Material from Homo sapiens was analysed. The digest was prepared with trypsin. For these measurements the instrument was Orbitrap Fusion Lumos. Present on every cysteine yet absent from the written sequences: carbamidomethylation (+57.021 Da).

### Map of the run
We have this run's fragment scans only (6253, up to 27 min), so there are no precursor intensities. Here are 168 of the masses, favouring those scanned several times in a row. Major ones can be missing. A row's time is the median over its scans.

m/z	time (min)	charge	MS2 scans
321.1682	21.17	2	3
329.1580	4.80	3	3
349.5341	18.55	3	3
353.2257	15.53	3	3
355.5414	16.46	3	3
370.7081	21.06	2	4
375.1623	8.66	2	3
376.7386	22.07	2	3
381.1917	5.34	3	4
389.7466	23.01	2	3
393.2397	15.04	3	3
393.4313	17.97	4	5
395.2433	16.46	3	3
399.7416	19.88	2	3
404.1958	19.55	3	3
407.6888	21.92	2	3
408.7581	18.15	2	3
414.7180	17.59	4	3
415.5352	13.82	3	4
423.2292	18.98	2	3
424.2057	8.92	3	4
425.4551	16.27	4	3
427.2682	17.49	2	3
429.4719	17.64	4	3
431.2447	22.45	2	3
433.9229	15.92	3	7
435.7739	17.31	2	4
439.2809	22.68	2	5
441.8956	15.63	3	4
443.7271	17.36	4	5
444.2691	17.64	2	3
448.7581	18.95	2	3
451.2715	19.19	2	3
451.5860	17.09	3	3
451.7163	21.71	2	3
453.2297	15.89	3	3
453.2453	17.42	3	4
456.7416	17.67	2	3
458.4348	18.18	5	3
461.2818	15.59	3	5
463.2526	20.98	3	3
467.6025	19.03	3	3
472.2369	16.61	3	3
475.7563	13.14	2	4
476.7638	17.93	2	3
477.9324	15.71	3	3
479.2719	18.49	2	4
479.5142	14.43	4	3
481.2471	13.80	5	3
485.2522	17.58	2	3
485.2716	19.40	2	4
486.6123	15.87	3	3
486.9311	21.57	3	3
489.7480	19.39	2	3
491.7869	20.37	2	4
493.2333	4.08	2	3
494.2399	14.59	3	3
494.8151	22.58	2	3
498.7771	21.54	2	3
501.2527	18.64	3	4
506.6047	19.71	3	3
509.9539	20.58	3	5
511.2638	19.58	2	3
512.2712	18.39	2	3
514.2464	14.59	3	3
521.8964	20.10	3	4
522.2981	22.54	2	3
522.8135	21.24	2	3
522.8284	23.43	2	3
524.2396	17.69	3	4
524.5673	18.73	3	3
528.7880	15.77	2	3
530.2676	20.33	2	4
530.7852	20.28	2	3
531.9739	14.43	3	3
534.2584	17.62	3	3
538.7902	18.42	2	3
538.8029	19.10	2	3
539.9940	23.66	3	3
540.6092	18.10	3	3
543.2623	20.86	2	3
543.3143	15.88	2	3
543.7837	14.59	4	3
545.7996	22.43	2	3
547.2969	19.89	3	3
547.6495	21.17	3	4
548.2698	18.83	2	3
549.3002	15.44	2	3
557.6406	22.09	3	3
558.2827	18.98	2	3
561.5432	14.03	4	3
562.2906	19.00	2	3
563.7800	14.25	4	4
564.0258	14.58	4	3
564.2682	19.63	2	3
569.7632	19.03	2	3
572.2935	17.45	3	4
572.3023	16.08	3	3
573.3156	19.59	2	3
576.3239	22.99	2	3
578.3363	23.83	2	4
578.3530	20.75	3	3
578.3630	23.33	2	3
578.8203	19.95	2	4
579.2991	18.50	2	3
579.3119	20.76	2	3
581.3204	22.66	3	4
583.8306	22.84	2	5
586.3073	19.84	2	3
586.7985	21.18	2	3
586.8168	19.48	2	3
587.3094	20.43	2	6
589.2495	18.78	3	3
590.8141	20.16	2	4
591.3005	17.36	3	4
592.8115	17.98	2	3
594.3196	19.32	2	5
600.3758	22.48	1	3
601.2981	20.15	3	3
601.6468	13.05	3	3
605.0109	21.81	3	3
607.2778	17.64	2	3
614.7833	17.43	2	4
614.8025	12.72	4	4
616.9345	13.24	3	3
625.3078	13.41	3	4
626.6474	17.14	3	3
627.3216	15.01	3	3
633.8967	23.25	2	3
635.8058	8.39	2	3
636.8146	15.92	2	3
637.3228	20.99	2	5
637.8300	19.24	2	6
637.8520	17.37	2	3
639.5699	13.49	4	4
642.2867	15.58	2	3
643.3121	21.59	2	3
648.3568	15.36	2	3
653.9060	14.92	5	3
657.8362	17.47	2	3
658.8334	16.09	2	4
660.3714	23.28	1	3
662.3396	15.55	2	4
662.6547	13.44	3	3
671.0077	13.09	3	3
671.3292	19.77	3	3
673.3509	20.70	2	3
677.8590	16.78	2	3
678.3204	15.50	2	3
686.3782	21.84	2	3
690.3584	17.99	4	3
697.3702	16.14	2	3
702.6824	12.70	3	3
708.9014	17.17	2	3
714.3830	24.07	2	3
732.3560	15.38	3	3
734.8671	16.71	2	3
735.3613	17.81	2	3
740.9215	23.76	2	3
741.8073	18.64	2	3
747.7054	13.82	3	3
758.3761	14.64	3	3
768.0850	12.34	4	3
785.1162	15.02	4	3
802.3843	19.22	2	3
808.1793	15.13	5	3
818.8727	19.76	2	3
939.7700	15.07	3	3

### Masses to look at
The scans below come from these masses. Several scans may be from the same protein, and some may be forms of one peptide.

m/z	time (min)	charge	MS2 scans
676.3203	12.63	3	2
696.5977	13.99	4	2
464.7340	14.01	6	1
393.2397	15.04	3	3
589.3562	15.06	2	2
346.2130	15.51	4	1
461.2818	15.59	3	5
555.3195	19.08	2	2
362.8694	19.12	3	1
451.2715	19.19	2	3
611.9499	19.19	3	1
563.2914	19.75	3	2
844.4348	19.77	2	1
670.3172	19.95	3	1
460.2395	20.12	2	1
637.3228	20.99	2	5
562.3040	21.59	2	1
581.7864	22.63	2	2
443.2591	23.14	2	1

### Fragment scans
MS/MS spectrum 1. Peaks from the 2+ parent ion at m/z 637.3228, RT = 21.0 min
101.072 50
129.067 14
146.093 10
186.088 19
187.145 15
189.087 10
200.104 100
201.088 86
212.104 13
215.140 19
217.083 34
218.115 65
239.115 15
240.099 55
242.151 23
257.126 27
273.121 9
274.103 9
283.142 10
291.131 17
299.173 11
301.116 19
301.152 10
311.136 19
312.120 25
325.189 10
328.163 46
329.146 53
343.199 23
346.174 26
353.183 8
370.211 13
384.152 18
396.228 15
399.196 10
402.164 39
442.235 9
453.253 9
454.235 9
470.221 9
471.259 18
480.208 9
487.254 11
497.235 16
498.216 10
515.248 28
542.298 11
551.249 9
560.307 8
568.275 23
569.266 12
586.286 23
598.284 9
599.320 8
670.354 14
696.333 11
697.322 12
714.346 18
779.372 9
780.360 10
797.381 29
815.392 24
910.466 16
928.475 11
Proposed peptides:
1) EQQLQSTLQQA	0.65
2) EQQLSQTLQQA	0.20
Peak assignments (best match):
ion	m/z
Q immonium	101.072
y2-H2O	200.104
y2-NH3	201.088
y2	218.115
b2-H2O	240.099
int. TLQ-H2O	325.189
y3-H2O	328.163
y3-NH3	329.146
int. TLQ	343.199
y3	346.174
int. QQL	370.211
y4-NH3	442.235
int. TLQQ	471.259
y5-H2O	542.298
y5	560.307
b6-H2O	696.333
b6-NH3	697.322
b6	714.346
b7-H2O	797.381
b7	815.392
b8-H2O	910.466
b8	928.475

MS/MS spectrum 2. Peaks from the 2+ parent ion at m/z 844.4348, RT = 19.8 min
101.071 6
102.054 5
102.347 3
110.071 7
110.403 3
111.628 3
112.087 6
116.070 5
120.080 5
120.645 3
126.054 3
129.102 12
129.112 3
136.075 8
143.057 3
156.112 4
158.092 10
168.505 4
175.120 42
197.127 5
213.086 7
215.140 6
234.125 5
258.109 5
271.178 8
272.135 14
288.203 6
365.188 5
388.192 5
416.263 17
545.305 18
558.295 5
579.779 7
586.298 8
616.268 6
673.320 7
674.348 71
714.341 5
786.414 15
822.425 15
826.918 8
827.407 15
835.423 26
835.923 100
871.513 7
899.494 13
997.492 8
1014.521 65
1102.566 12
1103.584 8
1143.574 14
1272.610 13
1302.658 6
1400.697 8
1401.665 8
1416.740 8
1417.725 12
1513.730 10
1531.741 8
Proposed peptides:
1) RDNTVSIIDEEQLR	0.99
Peak assignments:
ion	m/z
Q immonium	101.071
E immonium	102.054
R-NH3 immonium	112.087
a1	129.112
y1-NH3	158.092
y1	175.120
int. EQ	258.109
y2-NH3	271.178
b2	272.135
y2	288.203
y3	416.263
y4	545.305
b5	586.298
b6	673.320
y5	674.348
b7	786.414
precursor-H2O²⁺	835.423
precursor-NH3²⁺	835.923
b8	899.494
b9-NH3	997.492
b9	1014.521
y9	1102.566
b10	1143.574
b11	1272.610
y12	1416.740
b13	1513.730
y13	1531.741

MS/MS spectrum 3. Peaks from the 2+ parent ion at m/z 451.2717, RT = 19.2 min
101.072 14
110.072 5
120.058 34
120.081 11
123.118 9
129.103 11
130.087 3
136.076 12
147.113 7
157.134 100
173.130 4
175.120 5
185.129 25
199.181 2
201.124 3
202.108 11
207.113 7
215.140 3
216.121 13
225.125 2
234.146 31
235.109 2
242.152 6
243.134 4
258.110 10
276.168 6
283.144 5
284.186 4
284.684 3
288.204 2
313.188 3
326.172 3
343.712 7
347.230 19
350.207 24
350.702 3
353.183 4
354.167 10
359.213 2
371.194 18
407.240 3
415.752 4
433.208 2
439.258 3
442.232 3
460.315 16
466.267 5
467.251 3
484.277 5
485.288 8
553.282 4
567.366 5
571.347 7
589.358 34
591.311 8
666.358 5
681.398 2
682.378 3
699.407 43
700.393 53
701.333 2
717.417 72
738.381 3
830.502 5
Proposed peptides:
1) ALQELLSK	0.99
Peak assignments:
ion	m/z
Q immonium	101.072
y1-H2O	129.103
y1-NH3	130.087
y1	147.113
a2	157.134
int. LS-CO	173.130
b2	185.129
int. LS	201.124
int. EL-CO	215.140
int. EL-H2O	225.125
y2	234.146
int. LQ	242.152
int. EL	243.134
int. QE	258.110
b3	313.188
y3	347.230
y6-H2O²⁺	350.207
y6-NH3²⁺	350.702
int. LQE-H2O	353.183
y6²⁺	359.213
int. LQE	371.194
y7-NH3²⁺	407.240
y7²⁺	415.752
b4	442.232
y4	460.315
int. LQEL	484.277
y5-H2O	571.347
y5	589.358
y6-H2O	699.407
y6-NH3	700.393
y6	717.417
y7	830.502

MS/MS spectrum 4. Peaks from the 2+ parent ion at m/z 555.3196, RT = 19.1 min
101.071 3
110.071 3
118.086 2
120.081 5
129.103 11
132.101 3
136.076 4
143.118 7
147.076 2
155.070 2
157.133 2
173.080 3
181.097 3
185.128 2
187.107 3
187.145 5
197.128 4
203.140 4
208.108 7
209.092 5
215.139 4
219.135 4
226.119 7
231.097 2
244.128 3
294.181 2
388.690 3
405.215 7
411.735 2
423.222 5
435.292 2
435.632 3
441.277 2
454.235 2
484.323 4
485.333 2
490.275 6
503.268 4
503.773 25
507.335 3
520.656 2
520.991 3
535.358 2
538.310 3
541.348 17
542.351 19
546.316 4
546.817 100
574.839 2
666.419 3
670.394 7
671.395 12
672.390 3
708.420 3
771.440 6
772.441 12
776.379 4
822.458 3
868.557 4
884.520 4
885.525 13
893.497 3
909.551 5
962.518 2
Proposed peptides:
1) QPLTEGPRVI	0.99
Peak assignments:
ion	m/z
a1	101.071
y1	132.101
b2-H2O	208.108
b2-NH3	209.092
b2	226.119
b4-NH3	423.222
y4	484.323
y5	541.348
precursor-H2O²⁺	546.316
y6	670.394
y7	771.440
y8	884.520

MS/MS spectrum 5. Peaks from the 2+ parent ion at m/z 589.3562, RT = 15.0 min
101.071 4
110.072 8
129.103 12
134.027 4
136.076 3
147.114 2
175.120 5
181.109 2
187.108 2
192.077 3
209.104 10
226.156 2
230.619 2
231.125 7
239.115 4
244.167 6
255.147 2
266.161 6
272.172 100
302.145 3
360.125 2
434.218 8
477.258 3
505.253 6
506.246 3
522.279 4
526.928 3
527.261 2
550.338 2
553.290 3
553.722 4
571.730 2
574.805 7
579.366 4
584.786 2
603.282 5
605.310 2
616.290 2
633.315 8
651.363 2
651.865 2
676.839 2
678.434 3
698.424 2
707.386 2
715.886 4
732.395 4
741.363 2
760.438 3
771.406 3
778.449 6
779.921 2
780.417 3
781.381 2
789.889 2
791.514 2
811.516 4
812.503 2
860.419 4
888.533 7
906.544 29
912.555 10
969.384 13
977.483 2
Proposed peptides:
1) KHTLVVLDPR	0.99
Peak assignments:
ion	m/z
H immonium	110.072
y1	175.120
int. HT	239.115
y2-NH3	255.147
b2	266.161
y2	272.172
b5	579.366
b6	678.434
y6	698.424
b7	791.514
y7	811.516
b8-H2O	888.533
b8	906.544
y8	912.555

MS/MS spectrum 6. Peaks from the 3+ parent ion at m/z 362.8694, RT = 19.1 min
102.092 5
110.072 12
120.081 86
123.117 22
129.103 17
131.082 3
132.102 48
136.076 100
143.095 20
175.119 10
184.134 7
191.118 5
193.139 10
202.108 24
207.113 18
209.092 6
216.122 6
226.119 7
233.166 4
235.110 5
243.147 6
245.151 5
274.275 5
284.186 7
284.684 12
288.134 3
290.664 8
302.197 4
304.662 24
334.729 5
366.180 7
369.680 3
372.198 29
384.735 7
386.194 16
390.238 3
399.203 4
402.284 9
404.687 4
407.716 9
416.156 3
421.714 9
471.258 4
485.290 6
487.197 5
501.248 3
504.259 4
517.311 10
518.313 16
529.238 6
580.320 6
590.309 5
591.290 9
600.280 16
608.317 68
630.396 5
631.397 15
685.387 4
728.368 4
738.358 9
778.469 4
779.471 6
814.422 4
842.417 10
Proposed peptides:
1) NKLDHYAII	0.99
Peak assignments:
ion	m/z
H immonium	110.072
y1	132.102
Y immonium	136.076
b2-NH3	226.119
b2	243.147
b5²⁺	304.662
int. LDH	366.180
b6²⁺	386.194
int. DHY	416.156
b7²⁺	421.714
b4	471.258
int. DHYA	487.197
a5	580.320
b5-H2O	590.309
b5-NH3	591.290
b5	608.317
a7	814.422
b7	842.417

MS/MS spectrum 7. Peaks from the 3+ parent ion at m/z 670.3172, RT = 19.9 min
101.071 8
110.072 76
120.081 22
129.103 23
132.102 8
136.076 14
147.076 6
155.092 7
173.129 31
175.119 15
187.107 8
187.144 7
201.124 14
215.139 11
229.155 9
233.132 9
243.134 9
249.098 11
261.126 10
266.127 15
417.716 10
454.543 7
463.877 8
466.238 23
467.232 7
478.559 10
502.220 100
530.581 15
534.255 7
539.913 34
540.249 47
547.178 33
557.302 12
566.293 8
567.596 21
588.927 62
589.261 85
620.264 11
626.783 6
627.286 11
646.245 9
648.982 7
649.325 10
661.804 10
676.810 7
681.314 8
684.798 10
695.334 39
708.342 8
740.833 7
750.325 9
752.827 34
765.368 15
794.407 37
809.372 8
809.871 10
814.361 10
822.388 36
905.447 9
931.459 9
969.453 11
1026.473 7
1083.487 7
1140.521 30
Proposed peptides:
1) HQSLRPDEDSSHDLM[+15.9949]LL	0.85
Peak assignments:
ion	m/z
Q immonium	101.071
H immonium	110.072
y1	132.102
b2-NH3	249.098
b2	266.127
b7²⁺	417.716
b4	466.238
b11²⁺	626.783
b13²⁺	752.827
b14²⁺	809.372
b14²⁺ iso1	809.871
y8	931.459

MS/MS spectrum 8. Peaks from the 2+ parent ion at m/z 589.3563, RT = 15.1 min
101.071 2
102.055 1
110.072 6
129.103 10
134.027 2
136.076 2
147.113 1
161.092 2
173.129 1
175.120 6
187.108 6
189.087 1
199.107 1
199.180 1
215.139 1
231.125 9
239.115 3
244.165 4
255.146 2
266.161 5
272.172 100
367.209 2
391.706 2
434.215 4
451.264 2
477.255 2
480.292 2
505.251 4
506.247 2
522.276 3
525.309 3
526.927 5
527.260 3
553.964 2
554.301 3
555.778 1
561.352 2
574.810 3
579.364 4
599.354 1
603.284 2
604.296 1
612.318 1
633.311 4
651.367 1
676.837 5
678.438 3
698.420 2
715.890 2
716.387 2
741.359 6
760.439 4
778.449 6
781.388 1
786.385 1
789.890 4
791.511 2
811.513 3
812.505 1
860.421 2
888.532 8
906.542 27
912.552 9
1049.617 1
The same precursor as scan 5 and at about the same time. Recurring here: scan 5's b6, b7, b8, y1, y2, y6, y7 and y8.
Proposed peptides:
1) KHTLVVLDPR	0.99
Peak assignments:
ion	m/z
H immonium	110.072
y1	175.120
int. TL	215.139
int. HT	239.115
y2-NH3	255.146
b2	266.161
y2	272.172
b3	367.209
int. HTLV	451.264
b4	480.292
y9²⁺	525.309
b5-H2O	561.352
b5	579.364
y5	599.354
b6	678.438
y6	698.420
b7	791.511
y7	811.513
b8-H2O	888.532
b8	906.542
y8	912.552
y9	1049.617

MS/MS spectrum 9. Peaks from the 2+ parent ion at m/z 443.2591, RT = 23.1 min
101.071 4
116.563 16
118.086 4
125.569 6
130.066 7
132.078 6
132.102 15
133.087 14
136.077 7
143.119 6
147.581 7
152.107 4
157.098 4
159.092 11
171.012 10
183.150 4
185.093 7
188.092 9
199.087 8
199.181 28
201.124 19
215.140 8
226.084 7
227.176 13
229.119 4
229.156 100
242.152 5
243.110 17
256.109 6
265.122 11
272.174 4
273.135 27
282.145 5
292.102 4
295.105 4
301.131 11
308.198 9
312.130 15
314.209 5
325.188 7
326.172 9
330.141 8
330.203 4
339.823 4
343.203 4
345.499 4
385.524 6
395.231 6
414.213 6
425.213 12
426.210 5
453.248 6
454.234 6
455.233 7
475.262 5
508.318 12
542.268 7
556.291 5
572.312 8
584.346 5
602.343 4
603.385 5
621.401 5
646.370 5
Proposed peptides:
1) LLSPPIM[+15.9949]V	0.85
Peak assignments:
ion	m/z
y1	118.086
a2	199.181
y2-CH4SO	201.124
b2	227.176
y2	265.122
b3	314.209
y4	475.262
b5	508.318
y5	572.312
b6-H2O	603.385
b6	621.401

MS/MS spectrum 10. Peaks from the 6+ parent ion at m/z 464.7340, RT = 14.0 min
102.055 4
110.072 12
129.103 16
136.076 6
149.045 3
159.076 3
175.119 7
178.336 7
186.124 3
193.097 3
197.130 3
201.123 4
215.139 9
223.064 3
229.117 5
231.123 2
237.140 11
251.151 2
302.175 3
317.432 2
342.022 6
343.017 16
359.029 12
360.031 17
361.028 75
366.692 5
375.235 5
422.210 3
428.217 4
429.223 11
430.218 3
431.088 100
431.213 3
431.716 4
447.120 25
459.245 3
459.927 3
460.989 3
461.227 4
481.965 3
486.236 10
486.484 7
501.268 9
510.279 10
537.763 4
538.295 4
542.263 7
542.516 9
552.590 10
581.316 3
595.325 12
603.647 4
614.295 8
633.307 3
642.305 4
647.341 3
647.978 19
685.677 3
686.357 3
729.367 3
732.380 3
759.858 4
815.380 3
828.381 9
Proposed peptides:
1) TKDGVVEITGKHEERQDEHGYISR	0.99
Peak assignments:
ion	m/z
E immonium	102.055
H immonium	110.072
Y immonium	136.076
y1	175.119
y6²⁺	366.692
y3	375.235
y7-H2O²⁺	422.210
y7²⁺	431.213
b5	501.268
y4	538.295
y13³⁺	552.590
y5	595.325
y15³⁺	614.295
y16³⁺	647.978
y17³⁺	685.677
y6	732.380
y12²⁺	759.858
y13²⁺	828.381

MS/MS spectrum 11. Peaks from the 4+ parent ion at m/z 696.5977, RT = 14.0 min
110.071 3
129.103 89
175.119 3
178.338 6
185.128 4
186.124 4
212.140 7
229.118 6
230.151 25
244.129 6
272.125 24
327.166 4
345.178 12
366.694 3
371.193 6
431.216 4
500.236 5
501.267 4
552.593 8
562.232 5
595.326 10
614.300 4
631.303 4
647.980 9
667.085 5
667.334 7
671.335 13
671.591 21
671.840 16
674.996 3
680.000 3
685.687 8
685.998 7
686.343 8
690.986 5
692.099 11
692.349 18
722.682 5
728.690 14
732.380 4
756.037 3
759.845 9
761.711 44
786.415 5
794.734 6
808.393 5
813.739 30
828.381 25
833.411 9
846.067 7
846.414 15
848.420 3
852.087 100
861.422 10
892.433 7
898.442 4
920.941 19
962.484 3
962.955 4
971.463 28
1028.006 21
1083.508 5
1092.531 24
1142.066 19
Same neutral mass as scan 10, at another charge and at about the same time. Recurring here: scan 10's y6, y6²⁺, y7²⁺, y12²⁺, y13²⁺, y13³⁺, y15³⁺ and y16³⁺.
Proposed peptides:
1) TKDGVVEITGKHEERQDEHGYISR	0.99
Peak assignments:
ion	m/z
H immonium	110.071
y1	175.119
int. GK	186.124
b2-H2O	212.140
int. VE	229.118
b2	230.151
int. KD	244.129
int. DGV	272.125
b3-H2O	327.166
b3	345.178
y6²⁺	366.694
int. DGVV	371.193
y7²⁺	431.216
b5	501.267
y13³⁺	552.593
y5	595.326
y15³⁺	614.300
y16³⁺	647.980
y23⁴⁺	671.335
y23⁴⁺ iso1	671.591
y23⁴⁺ iso2	671.840
precursor-H2O⁴⁺	692.099
precursor-NH3⁴⁺	692.349
y18³⁺	728.690
y6	732.380
y12²⁺	759.845
y19³⁺	761.711
y20³⁺	794.734
y21³⁺	813.739
y13²⁺	828.381
y22³⁺	852.087
y7	861.422
y14²⁺	892.433
y15²⁺	920.941
y16-NH3²⁺	962.955
y16²⁺	971.463
y17²⁺	1028.006
y18²⁺	1092.531
y19²⁺	1142.066

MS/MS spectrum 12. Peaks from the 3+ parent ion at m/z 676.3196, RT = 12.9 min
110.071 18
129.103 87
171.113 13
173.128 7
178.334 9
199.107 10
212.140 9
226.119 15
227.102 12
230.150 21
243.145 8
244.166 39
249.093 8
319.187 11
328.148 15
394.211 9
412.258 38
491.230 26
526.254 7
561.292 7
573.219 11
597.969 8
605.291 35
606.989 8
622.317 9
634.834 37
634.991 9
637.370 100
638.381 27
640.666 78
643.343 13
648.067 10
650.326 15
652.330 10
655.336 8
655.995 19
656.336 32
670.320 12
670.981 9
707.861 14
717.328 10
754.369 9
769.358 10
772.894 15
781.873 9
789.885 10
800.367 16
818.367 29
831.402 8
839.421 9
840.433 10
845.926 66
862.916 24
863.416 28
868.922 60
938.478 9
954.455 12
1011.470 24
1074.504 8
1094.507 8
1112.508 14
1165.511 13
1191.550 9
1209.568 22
Proposed peptides:
1) NKTM[+15.9949]PETPTGDSDPQPAPK	0.99
Peak assignments:
ion	m/z
y1-H2O	129.103
b2-NH3	226.119
b2	243.145
y2	244.166
y6²⁺	319.187
int. PET	328.148
int. PQPA	394.211
y4	412.258
b4	491.230
int. PETPT	526.254
int. PTGDSD	573.219
y12²⁺	605.291
y6	637.370
precursor-H2O³⁺	670.320
b6	717.328
b7-CH4SO	754.369
b7-H2O	800.367
b7	818.367
y8	839.421
y9	954.455
y10	1011.470
y11-H2O	1094.507
y11	1112.508
y12-H2O	1191.550
y12	1209.568

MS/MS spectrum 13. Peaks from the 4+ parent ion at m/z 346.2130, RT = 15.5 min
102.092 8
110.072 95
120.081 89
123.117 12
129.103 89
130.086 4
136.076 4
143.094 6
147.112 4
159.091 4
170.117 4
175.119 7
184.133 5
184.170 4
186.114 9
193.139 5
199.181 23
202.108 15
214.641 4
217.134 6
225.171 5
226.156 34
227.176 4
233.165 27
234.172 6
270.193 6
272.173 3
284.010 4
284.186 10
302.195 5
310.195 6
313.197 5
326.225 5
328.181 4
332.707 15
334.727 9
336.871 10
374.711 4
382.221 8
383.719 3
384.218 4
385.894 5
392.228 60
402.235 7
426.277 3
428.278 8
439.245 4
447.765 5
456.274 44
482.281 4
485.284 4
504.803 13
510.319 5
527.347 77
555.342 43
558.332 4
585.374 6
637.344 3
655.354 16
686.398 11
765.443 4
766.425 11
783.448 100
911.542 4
Proposed peptides:
1) LLFPKPQRPGTK	0.99
Peak assignments:
ion	m/z
F immonium	120.081
y1-H2O	129.103
y1-NH3	130.086
y1	147.112
a2	199.181
int. PK	226.156
b2	227.176
y9³⁺	336.871
int. PQR	382.221
y7-NH3²⁺	383.719
y10³⁺	385.894
y7²⁺	392.228
y4	402.235
int. QRPG	439.245
y8-NH3²⁺	447.765
y8²⁺	456.274
y9²⁺	504.803
int. KPQR	510.319
y5	558.332
int. PQRPGT	637.344
y6	686.398
y7-H2O	765.443
y7-NH3	766.425
y7	783.448
y8	911.542

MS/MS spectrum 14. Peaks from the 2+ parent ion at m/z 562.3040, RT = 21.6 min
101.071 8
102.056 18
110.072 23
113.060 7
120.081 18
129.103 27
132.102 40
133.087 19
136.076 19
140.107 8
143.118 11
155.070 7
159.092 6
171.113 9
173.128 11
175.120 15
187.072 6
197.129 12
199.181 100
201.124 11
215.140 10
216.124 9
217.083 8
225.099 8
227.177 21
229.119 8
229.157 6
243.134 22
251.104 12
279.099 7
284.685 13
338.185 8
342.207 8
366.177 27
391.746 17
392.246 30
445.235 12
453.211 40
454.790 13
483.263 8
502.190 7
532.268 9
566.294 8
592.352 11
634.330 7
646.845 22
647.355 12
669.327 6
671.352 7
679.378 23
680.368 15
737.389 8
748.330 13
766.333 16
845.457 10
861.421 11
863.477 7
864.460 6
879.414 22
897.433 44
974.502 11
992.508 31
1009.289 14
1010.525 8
Proposed peptides:
1) LIDLHSPSEI	0.99
Peak assignments:
ion	m/z
E immonium	102.056
H immonium	110.072
y1	132.102
a2	199.181
int. ID-CO	201.124
int. SE	217.083
int. HS	225.099
b2	227.177
int. ID	229.119
y2-H2O	243.134
int. LHS	338.185
b3	342.207
y4	445.235
int. DLHS	453.211
y5	532.268
b5	592.352
y6	669.327
b6	679.378
b8-H2O	845.457
b8	863.477
y8-H2O	879.414
y8	897.433
b9-H2O	974.502
b9	992.508
y9	1010.525

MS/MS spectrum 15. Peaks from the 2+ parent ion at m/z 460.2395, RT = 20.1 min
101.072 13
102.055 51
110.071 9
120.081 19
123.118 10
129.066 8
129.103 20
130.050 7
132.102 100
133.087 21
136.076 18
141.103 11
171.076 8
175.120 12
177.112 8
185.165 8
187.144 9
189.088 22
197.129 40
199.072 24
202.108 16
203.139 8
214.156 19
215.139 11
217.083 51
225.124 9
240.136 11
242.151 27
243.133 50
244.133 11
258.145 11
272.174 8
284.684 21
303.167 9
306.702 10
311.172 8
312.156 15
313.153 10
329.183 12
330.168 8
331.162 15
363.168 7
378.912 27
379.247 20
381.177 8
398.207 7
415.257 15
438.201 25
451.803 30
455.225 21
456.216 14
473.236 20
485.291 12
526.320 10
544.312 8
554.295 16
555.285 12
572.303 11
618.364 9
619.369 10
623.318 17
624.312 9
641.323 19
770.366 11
Proposed peptides:
1) QLSSGVSEI	0.99
Peak assignments:
ion	m/z
a1	101.072
E immonium	102.055
y1	132.102
a2	214.156
b2-NH3	225.124
b2	242.151
y2-H2O	243.133
b3-H2O	311.172
b3-NH3	312.156
b3	329.183
y3-H2O	330.168
int. SSGV	331.162
b4-H2O	398.207
b5-H2O	455.225
b5-NH3	456.216
b5	473.236
a6	544.312
b6-H2O	554.295
b6-NH3	555.285
b6	572.303
b7-H2O	641.323
b8-H2O	770.366

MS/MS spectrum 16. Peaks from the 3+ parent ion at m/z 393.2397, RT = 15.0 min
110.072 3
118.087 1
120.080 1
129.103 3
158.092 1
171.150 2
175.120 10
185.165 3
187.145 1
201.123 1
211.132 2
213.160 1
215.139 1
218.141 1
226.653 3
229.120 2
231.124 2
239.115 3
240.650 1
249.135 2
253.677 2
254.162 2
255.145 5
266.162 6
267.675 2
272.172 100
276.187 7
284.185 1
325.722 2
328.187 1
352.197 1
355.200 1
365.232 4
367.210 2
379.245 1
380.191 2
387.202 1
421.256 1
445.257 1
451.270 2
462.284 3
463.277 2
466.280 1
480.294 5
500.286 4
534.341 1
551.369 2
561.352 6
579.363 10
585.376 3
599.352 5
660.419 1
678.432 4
Same neutral mass as scan 5, in a different charge state and at about the same time. Recurring here: scan 5's b2, b5, b6, y1 and y2.
Proposed peptides:
1) KHTLVVLDPR	0.99
Peak assignments:
ion	m/z
H immonium	110.072
y1-NH3	158.092
y1	175.120
int. LV-CO	185.165
int. TL-CO	187.145
int. LD-CO	201.123
int. LV	213.160
int. TL	215.139
int. LD	229.120
int. HT	239.115
b4²⁺	240.650
b2-NH3	249.135
y2-H2O	254.162
y2-NH3	255.145
b2	266.162
y2	272.172
int. VLD	328.187
int. HTL	352.197
b3	367.210
y3	387.202
int. HTLV	451.270
b4-H2O	462.284
b4	480.294
y4	500.286
a5	551.369
b5-H2O	561.352
b5	579.363
y5	599.352
b6-H2O	660.419
b6	678.432

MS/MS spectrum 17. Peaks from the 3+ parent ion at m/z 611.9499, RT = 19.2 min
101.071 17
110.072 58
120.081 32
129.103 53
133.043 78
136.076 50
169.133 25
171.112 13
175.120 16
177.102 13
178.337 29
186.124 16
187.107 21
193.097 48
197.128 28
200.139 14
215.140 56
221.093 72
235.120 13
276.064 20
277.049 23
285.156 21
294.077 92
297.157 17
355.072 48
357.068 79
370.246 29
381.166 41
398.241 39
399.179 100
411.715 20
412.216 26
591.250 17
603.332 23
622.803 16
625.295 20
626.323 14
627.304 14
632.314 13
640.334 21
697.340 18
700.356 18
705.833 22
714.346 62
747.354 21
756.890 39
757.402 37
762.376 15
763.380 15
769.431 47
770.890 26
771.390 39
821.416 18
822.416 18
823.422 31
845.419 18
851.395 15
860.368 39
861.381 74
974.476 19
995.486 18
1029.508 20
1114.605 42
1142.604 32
Proposed peptides:
1) NFHPSYNINRPSICD	0.99
Peak assignments:
ion	m/z
H immonium	110.072
F immonium	120.081
C(cam) immonium	133.043
Y immonium	136.076
y2-H2O	276.064
y2	294.077
b3-H2O	381.166
b3	399.179
y5	591.250
b12-NH3²⁺	705.833
b12²⁺	714.346
y6	747.354
b13-NH3²⁺	762.376
b13²⁺	770.890
b13²⁺ iso1	771.390
y14-H2O²⁺	851.395
b7	860.368
y8	974.476

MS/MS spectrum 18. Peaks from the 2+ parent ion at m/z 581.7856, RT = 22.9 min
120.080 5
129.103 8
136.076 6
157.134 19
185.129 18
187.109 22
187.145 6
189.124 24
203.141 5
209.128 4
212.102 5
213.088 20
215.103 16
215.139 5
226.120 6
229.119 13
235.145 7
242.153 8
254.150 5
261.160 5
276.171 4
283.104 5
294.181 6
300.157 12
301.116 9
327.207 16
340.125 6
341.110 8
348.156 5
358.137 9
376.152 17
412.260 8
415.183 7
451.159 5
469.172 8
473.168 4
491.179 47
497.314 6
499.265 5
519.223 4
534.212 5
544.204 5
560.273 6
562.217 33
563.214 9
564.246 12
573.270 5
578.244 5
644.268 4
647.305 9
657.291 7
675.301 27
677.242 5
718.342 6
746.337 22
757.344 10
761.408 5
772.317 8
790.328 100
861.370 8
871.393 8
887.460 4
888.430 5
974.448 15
Proposed peptides:
1) LAPDYDALDVA	0.99
Peak assignments:
ion	m/z
Y immonium	136.076
a2	157.134
b2	185.129
y2	189.124
int. DAL	300.157
int. PDY	376.152
int. DALD	415.183
int. PDYD	491.179
b5	560.273
int. PDYDA	562.217
precursor-NH3²⁺	573.270
a6	647.305
b6-H2O	657.291
b6	675.301
a7	718.342
b7	746.337
b9	974.448

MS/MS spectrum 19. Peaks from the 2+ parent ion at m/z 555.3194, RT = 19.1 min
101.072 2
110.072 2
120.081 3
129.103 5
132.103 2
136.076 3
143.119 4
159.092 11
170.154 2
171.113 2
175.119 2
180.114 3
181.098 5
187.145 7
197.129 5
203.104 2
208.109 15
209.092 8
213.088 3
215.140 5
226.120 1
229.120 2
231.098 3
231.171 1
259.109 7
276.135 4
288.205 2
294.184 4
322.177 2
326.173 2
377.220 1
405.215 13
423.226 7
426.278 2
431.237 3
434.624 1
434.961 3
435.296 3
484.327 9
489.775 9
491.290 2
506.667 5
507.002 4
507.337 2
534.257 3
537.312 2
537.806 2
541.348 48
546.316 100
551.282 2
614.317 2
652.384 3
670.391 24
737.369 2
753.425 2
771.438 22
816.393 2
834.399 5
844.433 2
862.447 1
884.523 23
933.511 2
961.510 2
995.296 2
Same precursor as scan 4 and at about the same time. Recurring here: that scan's b2, y1, y4, y5, y6, y7 and y8.
Proposed peptides:
1) QPLTEGPRVI	0.99
Peak assignments:
ion	m/z
a1	101.072
y1	132.103
int. LT-CO	187.145
int. LT-H2O	197.129
int. TE-CO	203.104
b2-H2O	208.109
b2-NH3	209.092
int. TE-H2O	213.088
int. LT	215.140
b2	226.120
int. TE	231.098
y2	231.171
b3-NH3	322.177
y7-H2O²⁺	377.220
b4-NH3	423.226
b8-H2O²⁺	431.237
y4	484.327
b9²⁺	489.775
y9²⁺	491.290
y5	541.348
precursor-H2O²⁺	546.316
b5-H2O	551.282
y6-H2O	652.384
y6	670.391
y7-H2O	753.425
y7	771.438
b8-NH3	862.447
y8	884.523
b9-NH3	961.510

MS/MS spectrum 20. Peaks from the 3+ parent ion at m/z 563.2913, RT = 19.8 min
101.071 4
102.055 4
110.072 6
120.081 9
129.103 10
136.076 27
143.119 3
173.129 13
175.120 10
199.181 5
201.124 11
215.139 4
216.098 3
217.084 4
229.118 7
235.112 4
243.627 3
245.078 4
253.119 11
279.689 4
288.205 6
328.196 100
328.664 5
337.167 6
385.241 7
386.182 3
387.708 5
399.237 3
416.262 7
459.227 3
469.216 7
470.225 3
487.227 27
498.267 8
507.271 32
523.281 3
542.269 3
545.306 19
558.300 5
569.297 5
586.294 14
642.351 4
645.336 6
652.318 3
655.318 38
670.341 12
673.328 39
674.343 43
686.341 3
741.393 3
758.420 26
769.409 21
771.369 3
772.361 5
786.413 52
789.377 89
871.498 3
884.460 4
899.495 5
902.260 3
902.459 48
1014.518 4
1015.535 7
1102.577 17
Same neutral mass as scan 2, at another charge and at about the same time. The peaks in common include that scan's b8, b9, y1, y2, y3, y4, y5 and y9.
Proposed peptides:
1) RDNTVSIIDEEQLR	0.99
Peak assignments:
ion	m/z
Q immonium	101.071
E immonium	102.055
int. TV-CO	173.129
y1	175.120
int. TV	201.124
int. NT	216.098
int. DE-CO	217.084
int. ID	229.118
b4-H2O²⁺	235.112
int. DE	245.078
y2	288.205
b6²⁺	337.167
b3	386.182
y3-NH3	399.237
y3	416.262
b4-H2O	469.216
b4	487.227
y4	545.306
a5	558.300
b5	586.294
a6	645.336
b6-H2O	655.318
b6	673.328
y5	674.343
a7	758.420
y6-H2O	771.369
b7	786.413
y6	789.377
a8	871.498
b8	899.495
y7	902.459
b9	1014.518
y8	1015.535
y9	1102.577

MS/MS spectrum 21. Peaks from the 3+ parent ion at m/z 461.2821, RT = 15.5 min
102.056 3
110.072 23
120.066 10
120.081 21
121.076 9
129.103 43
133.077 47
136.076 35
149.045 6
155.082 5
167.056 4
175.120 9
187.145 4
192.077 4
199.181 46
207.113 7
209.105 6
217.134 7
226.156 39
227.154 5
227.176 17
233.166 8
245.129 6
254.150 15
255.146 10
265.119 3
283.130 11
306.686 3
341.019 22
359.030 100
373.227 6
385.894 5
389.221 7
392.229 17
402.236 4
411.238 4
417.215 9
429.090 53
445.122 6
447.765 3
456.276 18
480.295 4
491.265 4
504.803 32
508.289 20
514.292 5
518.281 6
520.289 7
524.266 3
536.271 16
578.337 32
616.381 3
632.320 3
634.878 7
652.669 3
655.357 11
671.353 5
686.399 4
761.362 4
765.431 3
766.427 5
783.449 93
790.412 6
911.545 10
The same neutral mass as scan 13, in a different charge state and at about the same time. Shared peaks include that scan's y4, y6, y7, y7²⁺, y8, y8²⁺, y9²⁺ and y10³⁺.
Proposed peptides:
1) LLFPKPQRPGTK	0.99
Peak assignments:
ion	m/z
F immonium	120.081
y1-H2O	129.103
a2	199.181
b2	227.176
int. FPK	373.227
y10³⁺	385.894
y7²⁺	392.229
y4	402.236
y8-NH3²⁺	447.765
y8²⁺	456.276
y9²⁺	504.803
y10²⁺	578.337
y11²⁺	634.878
y6	686.399
y7-NH3	766.427
y7	783.449
y8	911.545

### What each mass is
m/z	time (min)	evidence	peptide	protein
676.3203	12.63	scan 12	NKTM[+15.9949]PETPTGDSDPQPAPK	SPANXB1
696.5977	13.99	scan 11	TKDGVVEITGKHEERQDEHGYISR	HSPB1
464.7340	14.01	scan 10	TKDGVVEITGKHEERQDEHGYISR	HSPB1
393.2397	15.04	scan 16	KHTLVVLDPR	TGM4
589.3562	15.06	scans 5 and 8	KHTLVVLDPR	TGM4
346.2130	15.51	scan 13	LLFPKPQRPGTK	CYLC2
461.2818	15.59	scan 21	LLFPKPQRPGTK	CYLC2
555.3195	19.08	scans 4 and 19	QPLTEGPRVI	TP53TG5
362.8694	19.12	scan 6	NKLDHYAII	RPL23A
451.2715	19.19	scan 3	ALQELLSK	RPS25
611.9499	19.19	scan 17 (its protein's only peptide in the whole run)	NFHPSYNINRPSICD	PIERCE1 (rests on one peptide)
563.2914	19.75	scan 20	RDNTVSIIDEEQLR	CYLC2
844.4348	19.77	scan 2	RDNTVSIIDEEQLR	CYLC2
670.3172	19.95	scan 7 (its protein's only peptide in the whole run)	HQSLRPDEDSSHDLM[+15.9949]LL	KLK2 (rests on one peptide)
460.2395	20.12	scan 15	QLSSGVSEI	HSPB1
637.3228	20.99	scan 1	EQQLQSTLQQA (uncertain)	MACF1, if the peptide is right
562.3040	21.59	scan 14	LIDLHSPSEI	RPS20
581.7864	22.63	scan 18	LAPDYDALDVA	RPL23A
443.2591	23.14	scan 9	LLSPPIM[+15.9949]V	IQCN

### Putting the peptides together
- Scans 2, 13, 20 and 21: 2 peptides of Cylicin-2 (CYLC2, Q14093). These scans cover residues 35-46 and 55-68 of its 348 residues.
- Scans 6 and 18: 2 peptides of Large ribosomal subunit protein uL23 (RPL23A, P62750). These scans cover residues 69-77 and 140-150 of its 156 residues.
- Scans 10, 11 and 15: 2 peptides of Heat shock protein beta-1 (HSPB1, P04792). These scans cover residues 80-88 and 113-136 of its 205 residues.